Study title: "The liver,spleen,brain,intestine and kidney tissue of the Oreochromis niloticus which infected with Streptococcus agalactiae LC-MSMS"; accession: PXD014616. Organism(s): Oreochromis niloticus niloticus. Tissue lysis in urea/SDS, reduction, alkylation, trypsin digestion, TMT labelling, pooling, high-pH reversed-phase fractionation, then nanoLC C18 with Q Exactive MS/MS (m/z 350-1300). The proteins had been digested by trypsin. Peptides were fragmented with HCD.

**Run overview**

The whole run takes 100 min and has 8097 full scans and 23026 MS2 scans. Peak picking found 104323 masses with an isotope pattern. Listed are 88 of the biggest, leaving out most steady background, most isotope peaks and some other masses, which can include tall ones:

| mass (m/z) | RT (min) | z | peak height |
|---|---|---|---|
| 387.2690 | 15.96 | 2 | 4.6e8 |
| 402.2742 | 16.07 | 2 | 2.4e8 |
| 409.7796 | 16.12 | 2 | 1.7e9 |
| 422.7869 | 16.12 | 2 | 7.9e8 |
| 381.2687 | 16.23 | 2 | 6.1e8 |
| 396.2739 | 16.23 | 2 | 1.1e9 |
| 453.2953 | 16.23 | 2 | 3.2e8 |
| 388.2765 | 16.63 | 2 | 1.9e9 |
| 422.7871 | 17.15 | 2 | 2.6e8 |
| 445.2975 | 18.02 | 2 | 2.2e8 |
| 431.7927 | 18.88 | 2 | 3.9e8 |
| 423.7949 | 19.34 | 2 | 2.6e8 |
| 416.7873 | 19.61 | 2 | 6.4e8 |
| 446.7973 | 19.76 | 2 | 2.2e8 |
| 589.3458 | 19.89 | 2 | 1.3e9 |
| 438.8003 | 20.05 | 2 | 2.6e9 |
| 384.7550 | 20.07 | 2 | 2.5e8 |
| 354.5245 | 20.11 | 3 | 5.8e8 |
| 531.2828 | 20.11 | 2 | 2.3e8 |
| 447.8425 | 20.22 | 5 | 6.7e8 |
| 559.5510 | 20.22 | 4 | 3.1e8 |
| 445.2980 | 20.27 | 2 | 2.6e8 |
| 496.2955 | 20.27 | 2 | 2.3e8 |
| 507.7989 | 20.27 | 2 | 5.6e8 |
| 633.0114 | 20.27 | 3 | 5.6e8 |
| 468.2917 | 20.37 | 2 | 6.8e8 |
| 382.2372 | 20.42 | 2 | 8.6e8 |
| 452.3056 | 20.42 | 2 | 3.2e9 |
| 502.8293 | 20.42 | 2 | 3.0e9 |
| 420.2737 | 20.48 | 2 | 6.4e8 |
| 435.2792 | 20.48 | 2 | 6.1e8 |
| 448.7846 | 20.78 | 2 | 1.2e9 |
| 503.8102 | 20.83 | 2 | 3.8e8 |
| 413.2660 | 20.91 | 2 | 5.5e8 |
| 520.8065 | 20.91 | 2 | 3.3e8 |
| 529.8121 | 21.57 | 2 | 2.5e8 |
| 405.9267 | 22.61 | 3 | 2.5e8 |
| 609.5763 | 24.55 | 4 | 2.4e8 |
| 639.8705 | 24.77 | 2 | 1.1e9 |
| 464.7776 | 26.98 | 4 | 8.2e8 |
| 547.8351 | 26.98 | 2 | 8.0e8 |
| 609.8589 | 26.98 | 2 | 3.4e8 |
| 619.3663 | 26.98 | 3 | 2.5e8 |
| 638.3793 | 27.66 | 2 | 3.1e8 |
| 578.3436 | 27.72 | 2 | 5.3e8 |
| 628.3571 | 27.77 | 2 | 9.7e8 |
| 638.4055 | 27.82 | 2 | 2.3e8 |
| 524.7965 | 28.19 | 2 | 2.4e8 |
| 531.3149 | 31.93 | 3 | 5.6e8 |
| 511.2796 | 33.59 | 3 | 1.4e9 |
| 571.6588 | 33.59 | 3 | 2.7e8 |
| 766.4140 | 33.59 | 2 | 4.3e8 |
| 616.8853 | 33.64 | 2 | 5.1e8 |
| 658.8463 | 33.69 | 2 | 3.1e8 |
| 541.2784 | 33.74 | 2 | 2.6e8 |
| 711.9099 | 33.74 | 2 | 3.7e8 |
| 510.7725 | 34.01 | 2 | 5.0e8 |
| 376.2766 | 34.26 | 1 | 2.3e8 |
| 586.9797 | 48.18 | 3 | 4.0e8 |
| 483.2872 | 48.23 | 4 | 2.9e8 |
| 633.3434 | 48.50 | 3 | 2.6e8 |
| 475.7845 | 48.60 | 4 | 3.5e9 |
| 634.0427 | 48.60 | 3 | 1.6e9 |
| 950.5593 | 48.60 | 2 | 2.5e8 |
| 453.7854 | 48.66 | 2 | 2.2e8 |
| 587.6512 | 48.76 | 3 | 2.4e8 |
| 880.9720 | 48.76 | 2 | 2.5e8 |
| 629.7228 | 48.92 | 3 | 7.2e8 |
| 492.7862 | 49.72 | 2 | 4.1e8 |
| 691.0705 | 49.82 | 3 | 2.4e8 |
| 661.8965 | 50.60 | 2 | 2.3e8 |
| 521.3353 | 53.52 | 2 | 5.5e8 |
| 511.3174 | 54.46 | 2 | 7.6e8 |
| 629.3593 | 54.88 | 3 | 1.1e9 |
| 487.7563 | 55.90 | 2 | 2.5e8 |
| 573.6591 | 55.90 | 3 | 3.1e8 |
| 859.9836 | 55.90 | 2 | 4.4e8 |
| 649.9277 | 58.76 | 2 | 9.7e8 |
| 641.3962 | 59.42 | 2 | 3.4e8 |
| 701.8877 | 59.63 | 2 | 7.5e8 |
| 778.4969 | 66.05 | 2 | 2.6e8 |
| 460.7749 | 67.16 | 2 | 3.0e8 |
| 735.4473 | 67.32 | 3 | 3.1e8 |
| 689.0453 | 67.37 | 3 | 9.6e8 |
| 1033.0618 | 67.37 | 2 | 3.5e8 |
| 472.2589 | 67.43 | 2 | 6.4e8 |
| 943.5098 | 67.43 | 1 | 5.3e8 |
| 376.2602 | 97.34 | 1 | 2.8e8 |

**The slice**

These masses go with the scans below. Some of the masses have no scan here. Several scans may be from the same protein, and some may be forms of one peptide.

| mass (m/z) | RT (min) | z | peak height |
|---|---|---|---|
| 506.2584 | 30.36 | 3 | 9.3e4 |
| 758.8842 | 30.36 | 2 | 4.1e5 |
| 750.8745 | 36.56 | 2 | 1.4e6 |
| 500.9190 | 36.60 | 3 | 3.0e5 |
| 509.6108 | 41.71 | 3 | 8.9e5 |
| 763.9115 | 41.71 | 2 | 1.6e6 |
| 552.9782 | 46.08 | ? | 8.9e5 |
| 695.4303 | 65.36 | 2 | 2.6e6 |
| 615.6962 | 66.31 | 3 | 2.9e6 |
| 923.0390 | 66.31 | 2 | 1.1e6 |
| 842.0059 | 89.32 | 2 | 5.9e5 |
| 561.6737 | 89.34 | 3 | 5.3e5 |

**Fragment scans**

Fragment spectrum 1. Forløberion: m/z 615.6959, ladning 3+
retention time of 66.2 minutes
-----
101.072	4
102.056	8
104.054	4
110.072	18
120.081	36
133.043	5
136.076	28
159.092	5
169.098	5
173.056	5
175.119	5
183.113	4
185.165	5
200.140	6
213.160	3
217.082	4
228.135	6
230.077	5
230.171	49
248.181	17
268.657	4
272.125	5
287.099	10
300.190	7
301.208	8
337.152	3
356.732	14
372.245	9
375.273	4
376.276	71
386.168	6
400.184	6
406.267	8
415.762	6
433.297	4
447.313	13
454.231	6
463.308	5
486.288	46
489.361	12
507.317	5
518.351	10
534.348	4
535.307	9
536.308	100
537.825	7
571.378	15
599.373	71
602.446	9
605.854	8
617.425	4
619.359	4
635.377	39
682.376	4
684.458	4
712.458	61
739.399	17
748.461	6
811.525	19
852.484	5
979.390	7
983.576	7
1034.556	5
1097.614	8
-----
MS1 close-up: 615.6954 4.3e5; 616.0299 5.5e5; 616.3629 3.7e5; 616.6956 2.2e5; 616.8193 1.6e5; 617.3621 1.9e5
ID: [+229.1629]-AANILVGDNLVC[+57.0215]K[+229.1629] (very strong)
Protein: Tyrosine-protein kinase (FGR, I3J1R5)
Matched peaks: 536.31 y2; 376.28 y1; 599.37 b4; 712.46 b5; 230.17 cleaved tag; 486.29 b3; 635.38 y3; 811.53 b6; 571.38 a4; 287.10 int. GDN; 372.25 b2; 1097.61 b9; 301.21 b1; 983.58 b8; 386.17 int. VGDN; 200.14 int. NI-CO; 748.46 y4; 400.18 int. GDNL; 228.14 int. NI; 272.13 int. VGD; 185.17 int. LV-CO; 133.04 immonium C(cam); 230.08 int. DN; 173.06 int. GD; 1034.56 y7; 684.46 a5; 268.66 y2^2; 213.16 int. LV

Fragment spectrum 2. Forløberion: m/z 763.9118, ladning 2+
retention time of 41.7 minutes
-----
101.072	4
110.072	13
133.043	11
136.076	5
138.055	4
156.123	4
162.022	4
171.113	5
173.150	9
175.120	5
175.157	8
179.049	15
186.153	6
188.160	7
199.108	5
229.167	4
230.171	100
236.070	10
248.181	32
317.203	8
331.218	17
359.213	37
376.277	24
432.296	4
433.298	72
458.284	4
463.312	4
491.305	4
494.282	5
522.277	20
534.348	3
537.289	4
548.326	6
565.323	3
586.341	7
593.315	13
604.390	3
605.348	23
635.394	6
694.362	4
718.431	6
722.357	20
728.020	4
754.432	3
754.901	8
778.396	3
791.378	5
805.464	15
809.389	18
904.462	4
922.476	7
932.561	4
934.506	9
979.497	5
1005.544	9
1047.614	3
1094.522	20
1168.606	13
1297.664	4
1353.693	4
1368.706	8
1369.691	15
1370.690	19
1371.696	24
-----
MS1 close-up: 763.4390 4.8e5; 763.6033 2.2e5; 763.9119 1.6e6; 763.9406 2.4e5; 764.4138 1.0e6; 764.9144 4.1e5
ID: [+229.1629]-EYAESIGDGK[+229.1629] (very strong)
Protein: Catenin, beta like 1 (CTNNBL1, I3JRU4)
Matched peaks: 230.17 cleaved tag; 433.30 y2; 359.21 b1; 376.28 y1; 605.35 y4; 522.28 b2; 1094.52 b8; 722.36 b4; 809.39 b5; 331.22 a1; 805.46 y6; 593.32 b3; 1168.61 y9; 1005.54 y8; 934.51 y7; 754.90 p-H2O^2; 922.48 b6; 718.43 y5; 548.33 y3; 136.08 immonium Y; 494.28 a2; 171.11 int. IG; 979.50 b7; 791.38 b5-H2O; 694.36 a4; 904.46 b6-H2O; 565.32 a3

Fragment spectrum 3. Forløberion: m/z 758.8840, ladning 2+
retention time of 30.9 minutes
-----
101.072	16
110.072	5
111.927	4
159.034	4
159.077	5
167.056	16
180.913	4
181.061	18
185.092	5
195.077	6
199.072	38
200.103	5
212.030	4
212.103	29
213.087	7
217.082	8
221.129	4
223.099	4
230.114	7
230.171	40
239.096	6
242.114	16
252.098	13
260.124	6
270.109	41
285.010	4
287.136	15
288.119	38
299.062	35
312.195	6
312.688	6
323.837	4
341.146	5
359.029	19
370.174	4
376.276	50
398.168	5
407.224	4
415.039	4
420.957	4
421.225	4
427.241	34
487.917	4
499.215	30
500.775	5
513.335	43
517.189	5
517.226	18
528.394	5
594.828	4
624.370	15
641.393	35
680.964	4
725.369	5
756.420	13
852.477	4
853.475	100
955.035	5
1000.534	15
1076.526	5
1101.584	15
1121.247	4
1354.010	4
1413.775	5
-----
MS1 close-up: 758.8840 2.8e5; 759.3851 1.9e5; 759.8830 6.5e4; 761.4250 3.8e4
ID: [+42.0106]-SSAQTFPDQHK[+229.1629] (very strong)
Protein: Transmembrane protein 43 (TMEM43, A0A669E366)
Matched peaks: 853.48 y5; 376.28 y1; 513.34 y2; 270.11 b3-H2O; 230.17 cleaved tag; 199.07 b2-H2O; 288.12 b3; 641.39 y3; 427.24 y5^2; 499.22 b5-H2O; 212.10 int. QT-H2O; 517.23 b5; 101.07 immonium Q; 1000.53 y6; 287.14 int. SAQ; 1101.58 y7; 624.37 y3-NH3; 756.42 y4; 217.08 b2; 230.11 int. QT; 213.09 int. PD; 260.12 a3; 341.15 int. PDQ; 500.78 y6^2; 398.17 b4-H2O; 159.08 int. SA; 110.07 immonium H; 200.10 int. AQ; 185.09 int. PD-CO

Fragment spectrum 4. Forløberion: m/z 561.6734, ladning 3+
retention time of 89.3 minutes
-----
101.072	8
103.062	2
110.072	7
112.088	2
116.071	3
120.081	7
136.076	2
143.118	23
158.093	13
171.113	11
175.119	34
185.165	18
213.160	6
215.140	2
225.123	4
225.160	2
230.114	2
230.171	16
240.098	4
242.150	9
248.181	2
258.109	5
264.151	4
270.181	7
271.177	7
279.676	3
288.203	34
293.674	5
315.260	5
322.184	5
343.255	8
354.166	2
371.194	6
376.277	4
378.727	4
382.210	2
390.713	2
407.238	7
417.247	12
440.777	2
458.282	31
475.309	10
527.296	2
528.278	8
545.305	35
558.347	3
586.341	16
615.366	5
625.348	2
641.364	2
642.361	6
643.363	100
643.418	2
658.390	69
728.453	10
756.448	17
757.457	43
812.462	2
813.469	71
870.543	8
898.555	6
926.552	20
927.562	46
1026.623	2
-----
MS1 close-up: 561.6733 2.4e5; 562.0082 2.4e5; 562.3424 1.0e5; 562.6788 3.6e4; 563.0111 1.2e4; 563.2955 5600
ID: [+229.1629]-LDQGIGLVLQELR (very strong)
Protein: N-sulfoglucosamine sulfohydrolase (sulfamidase) (SGSH, A0A669EI07)
Matched peaks: 643.36 b4; 813.47 b6; 658.39 y5; 927.56 y8; 757.46 y6; 545.31 y4; 175.12 y1; 288.20 y2; 458.28 b2; 143.12 int. GI-CO; 926.55 b7; 185.17 int. LV-CO; 756.45 b5; 586.34 b3; 230.17 cleaved tag; 158.09 y1-NH3; 417.25 y3; 171.11 int. GI; 728.45 a5; 242.15 int. LQ; 101.07 immonium Q; 870.54 y7; 343.26 b1; 528.28 y4-NH3; 271.18 y2-NH3; 270.18 int. GLV; 371.19 int. LQE; 213.16 int. LV; 898.56 a7; 258.11 int. QE; 615.37 a4; 315.26 a1; 264.15 y4-H2O^2; 240.10 int. QE-H2O; 558.35 a3; 112.09 immonium R-NH3; 641.36 y5-NH3; 527.30 y4-H2O; 625.35 b4-H2O; 230.11 int. QE-CO

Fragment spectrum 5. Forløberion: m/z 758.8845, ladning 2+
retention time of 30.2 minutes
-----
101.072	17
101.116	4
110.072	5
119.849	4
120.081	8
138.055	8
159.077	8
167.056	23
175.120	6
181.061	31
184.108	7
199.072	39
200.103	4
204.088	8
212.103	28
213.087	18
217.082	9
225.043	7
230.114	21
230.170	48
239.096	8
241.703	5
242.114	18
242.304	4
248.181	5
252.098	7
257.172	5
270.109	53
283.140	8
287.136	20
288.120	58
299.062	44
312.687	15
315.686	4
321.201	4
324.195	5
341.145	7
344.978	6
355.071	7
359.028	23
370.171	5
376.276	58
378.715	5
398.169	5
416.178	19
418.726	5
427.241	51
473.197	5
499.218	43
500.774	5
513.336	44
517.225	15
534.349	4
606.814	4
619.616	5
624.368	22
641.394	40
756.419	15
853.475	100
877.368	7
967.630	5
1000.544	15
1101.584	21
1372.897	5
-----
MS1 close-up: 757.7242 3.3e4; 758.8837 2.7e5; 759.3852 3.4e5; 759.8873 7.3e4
The same precursor as scan 3. The peaks in common include that scan's y2, y3, y4, y5, y5^2, y6, y6^2 and y7.
ID: [+42.0106]-SSAQTFPDQHK[+229.1629] (very strong)
Protein: Transmembrane protein 43 (TMEM43, A0A669E366)
Matched peaks: 853.48 y5; 376.28 y1; 288.12 b3; 270.11 b3-H2O; 427.24 y5^2; 230.17 cleaved tag; 513.34 y2; 499.22 b5-H2O; 641.39 y3; 199.07 b2-H2O; 212.10 int. QT-H2O; 624.37 y3-NH3; 230.11 int. QT; 1101.58 y7; 287.14 int. SAQ; 416.18 b4; 213.09 int. PD; 101.07 immonium Q; 756.42 y4; 1000.54 y6; 517.23 b5; 217.08 b2; 120.08 immonium F; 159.08 int. SA; 341.15 int. PDQ; 110.07 immonium H; 398.17 b4-H2O; 418.73 y5-NH3^2; 500.77 y6^2; 606.81 y8-NH3^2; 200.10 int. AQ

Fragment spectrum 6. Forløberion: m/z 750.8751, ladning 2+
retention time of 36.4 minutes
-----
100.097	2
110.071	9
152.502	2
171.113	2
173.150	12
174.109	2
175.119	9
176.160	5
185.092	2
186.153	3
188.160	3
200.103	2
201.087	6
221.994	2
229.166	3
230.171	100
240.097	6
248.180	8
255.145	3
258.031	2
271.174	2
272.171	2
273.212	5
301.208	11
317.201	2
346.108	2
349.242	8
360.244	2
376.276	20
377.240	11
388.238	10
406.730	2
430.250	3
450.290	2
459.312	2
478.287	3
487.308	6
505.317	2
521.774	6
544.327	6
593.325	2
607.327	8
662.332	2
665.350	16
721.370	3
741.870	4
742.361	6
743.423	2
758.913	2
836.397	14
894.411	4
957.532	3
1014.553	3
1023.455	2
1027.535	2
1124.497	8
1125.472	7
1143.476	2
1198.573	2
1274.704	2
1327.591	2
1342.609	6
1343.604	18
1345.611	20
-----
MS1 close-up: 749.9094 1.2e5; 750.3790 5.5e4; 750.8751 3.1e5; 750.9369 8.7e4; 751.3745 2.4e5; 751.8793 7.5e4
ID: [+229.1629]-FTENDC[+57.0215]EK[+229.1629] (very strong)
Protein: Catenin, beta like 1 (CTNNBL1, I3JRU4)
Matched peaks: 230.17 cleaved tag; 376.28 y1; 665.35 y3; 836.40 b5; 377.24 b1; 607.33 b3; 1124.50 y7; 349.24 a1; 1125.47 b7; 742.36 p-NH3^2; 487.31 y2-H2O; 894.41 y5; 741.87 p-H2O^2; 721.37 b4; 478.29 b2; 1023.46 y6; 450.29 a2; 505.32 y2

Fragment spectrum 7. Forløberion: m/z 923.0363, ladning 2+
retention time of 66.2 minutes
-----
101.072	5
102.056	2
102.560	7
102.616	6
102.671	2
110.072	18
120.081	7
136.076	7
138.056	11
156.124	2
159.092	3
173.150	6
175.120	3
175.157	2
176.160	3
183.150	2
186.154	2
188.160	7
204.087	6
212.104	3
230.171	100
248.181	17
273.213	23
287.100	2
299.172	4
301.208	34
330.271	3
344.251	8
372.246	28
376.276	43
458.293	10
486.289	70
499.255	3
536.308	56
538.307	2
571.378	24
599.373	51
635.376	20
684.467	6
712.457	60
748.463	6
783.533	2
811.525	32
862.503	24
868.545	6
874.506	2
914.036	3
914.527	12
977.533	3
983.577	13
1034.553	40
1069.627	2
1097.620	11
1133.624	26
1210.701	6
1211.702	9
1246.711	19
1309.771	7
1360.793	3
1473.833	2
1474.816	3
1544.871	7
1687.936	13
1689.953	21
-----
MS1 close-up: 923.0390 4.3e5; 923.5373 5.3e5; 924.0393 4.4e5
Same neutral mass as scan 1, at another charge and at about the same time. The peaks in common include that scan's b6, b8, b9, y1, y2, y3, y4 and y7.
ID: [+229.1629]-AANILVGDNLVC[+57.0215]K[+229.1629] (very strong)
Protein: Tyrosine-protein kinase (FGR, I3J1R5)
Matched peaks: 230.17 cleaved tag; 486.29 b3; 712.46 b5; 536.31 y2; 599.37 b4; 376.28 y1; 1034.55 y7; 301.21 b1; 811.53 b6; 372.25 b2; 1133.62 y8; 571.38 a4; 862.50 y5; 273.21 a1; 635.38 y3; 1246.71 y9; 983.58 b8; 914.53 p-NH3^2; 1097.62 b9; 458.29 a3; 1211.70 b10 iso1; 344.25 a2; 1309.77 b11; 1544.87 y12; 1210.70 b10; 868.55 b7; 748.46 y4; 684.47 a5; 299.17 int. ANI; 977.53 y6; 914.04 p-H2O^2; 1473.83 y11; 287.10 int. GDN; 783.53 a6; 1069.63 a9

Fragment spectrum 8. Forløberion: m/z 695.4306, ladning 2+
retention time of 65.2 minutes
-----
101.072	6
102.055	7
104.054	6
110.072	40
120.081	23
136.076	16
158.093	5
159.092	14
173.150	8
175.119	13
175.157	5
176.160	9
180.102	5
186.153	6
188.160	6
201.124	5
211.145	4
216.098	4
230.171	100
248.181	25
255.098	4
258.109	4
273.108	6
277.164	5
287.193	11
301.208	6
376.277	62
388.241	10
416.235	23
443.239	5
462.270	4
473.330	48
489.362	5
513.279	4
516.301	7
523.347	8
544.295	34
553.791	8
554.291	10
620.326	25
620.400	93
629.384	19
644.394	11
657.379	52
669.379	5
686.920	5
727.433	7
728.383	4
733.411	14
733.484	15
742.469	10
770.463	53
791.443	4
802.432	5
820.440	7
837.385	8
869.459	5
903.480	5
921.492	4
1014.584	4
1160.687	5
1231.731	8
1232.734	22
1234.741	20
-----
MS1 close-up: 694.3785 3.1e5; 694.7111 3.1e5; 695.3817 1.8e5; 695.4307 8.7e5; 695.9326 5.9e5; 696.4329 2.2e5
ID: [+229.1629]-GEQLLPFK[+229.1629] (very strong)
Protein: Transmembrane protein 43 (TMEM43, A0A669E366)
Matched peaks: 230.17 cleaved tag; 620.40 y3; 376.28 y1; 770.46 b5; 657.38 b4; 544.30 b3; 120.08 immonium F; 416.24 b2; 629.38 a4; 733.48 y4; 287.19 b1; 742.47 a5; 388.24 a2; 523.35 y2; 102.06 immonium E; 516.30 a3; 101.07 immonium Q; 686.92 p-NH3^2; 211.15 int. LP; 1014.58 b7; 258.11 int. EQ

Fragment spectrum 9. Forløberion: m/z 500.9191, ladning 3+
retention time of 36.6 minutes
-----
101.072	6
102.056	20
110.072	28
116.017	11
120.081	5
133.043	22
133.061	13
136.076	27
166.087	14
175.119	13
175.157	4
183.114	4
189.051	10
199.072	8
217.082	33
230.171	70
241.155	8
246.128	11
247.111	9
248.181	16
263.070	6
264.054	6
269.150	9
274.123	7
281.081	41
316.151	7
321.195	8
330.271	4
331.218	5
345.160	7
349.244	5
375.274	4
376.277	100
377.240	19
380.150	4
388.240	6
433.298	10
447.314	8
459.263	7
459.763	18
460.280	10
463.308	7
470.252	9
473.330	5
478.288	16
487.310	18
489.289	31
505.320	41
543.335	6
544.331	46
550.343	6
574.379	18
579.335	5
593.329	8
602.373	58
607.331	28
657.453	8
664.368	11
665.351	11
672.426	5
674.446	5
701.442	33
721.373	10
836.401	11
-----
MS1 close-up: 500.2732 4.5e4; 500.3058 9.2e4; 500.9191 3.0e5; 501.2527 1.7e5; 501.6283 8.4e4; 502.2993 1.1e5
The same neutral mass as scan 6, in a different charge state and at about the same time. Shared peaks include scan 6's b1, b2, b3, b4, b5, y1, y2 and y3.
ID: [+229.1629]-FTENDC[+57.0215]EK[+229.1629] (very strong)
Protein: Catenin, beta like 1 (CTNNBL1, I3JRU4)
Matched peaks: 376.28 y1; 230.17 cleaved tag; 505.32 y2; 607.33 b3; 133.04 immonium C(cam); 102.06 immonium E; 377.24 b1; 487.31 y2-H2O; 478.29 b2; 836.40 b5; 665.35 y3; 460.28 b2-H2O; 721.37 b4; 579.34 a3; 120.08 immonium F; 349.24 a1

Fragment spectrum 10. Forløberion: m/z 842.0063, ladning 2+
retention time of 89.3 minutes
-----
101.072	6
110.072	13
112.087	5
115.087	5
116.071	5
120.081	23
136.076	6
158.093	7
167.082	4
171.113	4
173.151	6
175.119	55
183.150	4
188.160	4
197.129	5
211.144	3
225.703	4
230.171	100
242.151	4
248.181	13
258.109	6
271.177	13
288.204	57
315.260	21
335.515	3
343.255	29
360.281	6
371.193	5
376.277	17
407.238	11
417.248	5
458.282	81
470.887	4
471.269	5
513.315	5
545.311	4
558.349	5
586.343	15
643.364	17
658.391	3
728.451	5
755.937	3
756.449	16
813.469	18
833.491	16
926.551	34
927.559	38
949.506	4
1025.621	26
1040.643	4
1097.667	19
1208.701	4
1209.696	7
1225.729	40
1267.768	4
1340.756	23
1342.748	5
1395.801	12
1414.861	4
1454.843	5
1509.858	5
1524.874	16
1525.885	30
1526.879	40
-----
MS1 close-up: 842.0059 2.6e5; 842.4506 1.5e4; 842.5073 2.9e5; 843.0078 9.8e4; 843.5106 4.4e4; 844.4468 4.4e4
Same neutral mass as scan 4, in a different charge state and at about the same time. The peaks in common include scan 4's b6, b7, y1, y2, y3, y4, y5 and y8.
ID: [+229.1629]-LDQGIGLVLQELR (very strong)
Protein: N-sulfoglucosamine sulfohydrolase (sulfamidase) (SGSH, A0A669EI07)
Matched peaks: 230.17 cleaved tag; 458.28 b2; 288.20 y2; 175.12 y1; 1225.73 y11; 927.56 y8; 926.55 b7; 343.26 b1; 1025.62 b8; 1340.76 y12; 315.26 a1; 1097.67 y10; 813.47 b6; 643.36 b4; 833.49 p-NH3^2; 756.45 b5; 586.34 b3; 271.18 y2-NH3; 1395.80 b11; 158.09 y1-NH3; 258.11 int. QE; 101.07 immonium Q; 371.19 int. LQE; 558.35 a3; 112.09 immonium R-NH3; 417.25 y3; 728.45 a5; 171.11 int. GI; 1040.64 y9; 242.15 int. LQ; 545.31 y4; 1208.70 y11-NH3; 658.39 y5

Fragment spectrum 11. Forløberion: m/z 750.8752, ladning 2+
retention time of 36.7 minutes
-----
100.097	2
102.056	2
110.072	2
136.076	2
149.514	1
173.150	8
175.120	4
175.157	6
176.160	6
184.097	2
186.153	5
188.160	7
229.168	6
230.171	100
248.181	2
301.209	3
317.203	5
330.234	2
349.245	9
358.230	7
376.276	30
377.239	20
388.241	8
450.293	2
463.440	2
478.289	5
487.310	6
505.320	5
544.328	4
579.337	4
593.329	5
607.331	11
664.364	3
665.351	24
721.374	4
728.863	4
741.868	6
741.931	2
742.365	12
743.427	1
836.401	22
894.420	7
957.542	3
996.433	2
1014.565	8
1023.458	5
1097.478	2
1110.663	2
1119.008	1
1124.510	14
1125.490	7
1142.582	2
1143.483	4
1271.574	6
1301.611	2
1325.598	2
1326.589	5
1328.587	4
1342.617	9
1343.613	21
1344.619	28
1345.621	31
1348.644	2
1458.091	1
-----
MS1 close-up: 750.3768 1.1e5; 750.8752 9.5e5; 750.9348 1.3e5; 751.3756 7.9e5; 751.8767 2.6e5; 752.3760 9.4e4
Same precursor as scan 6 and at about the same time. Shared peaks include scan 6's b4, b5, y1, y2, y3, y5, y6 and y7.
ID: [+229.1629]-FTENDC[+57.0215]EK[+229.1629] (very strong)
Protein: Catenin, beta like 1 (CTNNBL1, I3JRU4)
Matched peaks: 230.17 cleaved tag; 376.28 y1; 665.35 y3; 836.40 b5; 377.24 b1; 1124.51 y7; 742.37 p-NH3^2; 607.33 b3; 349.25 a1; 894.42 y5; 487.31 y2-H2O; 741.87 p-H2O^2; 1023.46 y6; 478.29 b2; 505.32 y2; 721.37 b4; 579.34 a3; 450.29 a2; 102.06 immonium E; 996.43 b6

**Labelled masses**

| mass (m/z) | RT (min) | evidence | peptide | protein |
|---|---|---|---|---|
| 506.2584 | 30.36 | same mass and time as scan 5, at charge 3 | [+42.0106]-SSAQTFPDQHK[+229.1629] | TMEM43 |
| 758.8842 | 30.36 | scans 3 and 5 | [+42.0106]-SSAQTFPDQHK[+229.1629] | TMEM43 |
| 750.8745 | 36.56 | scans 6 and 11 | [+229.1629]-FTENDC[+57.0215]EK[+229.1629] | CTNNBL1 |
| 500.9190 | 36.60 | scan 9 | [+229.1629]-FTENDC[+57.0215]EK[+229.1629] | CTNNBL1 |
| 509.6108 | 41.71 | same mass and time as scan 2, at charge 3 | [+229.1629]-EYAESIGDGK[+229.1629] | CTNNBL1 |
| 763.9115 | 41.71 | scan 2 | [+229.1629]-EYAESIGDGK[+229.1629] | CTNNBL1 |
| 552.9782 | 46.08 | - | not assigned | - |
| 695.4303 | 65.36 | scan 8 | [+229.1629]-GEQLLPFK[+229.1629] | TMEM43 |
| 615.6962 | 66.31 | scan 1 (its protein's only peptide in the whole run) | [+229.1629]-AANILVGDNLVC[+57.0215]K[+229.1629] | FGR (rests on one peptide) |
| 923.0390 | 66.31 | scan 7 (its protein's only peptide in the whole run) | [+229.1629]-AANILVGDNLVC[+57.0215]K[+229.1629] | FGR (rests on one peptide) |
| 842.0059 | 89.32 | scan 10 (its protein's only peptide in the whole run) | [+229.1629]-LDQGIGLVLQELR | SGSH (rests on one peptide) |
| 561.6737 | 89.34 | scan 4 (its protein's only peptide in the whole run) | [+229.1629]-LDQGIGLVLQELR | SGSH (rests on one peptide) |

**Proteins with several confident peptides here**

- Scans 2, 6, 9 and 11: 2 peptides of Catenin, beta like 1 (CTNNBL1, I3JRU4). These scans cover residues 444-451 and 549-558 of its 577 residues.
- Scans 3, 5 and 8: 2 peptides of Transmembrane protein 43 (TMEM43, A0A669E366). These scans cover residues 2-12 and 268-275 of its 399 residues.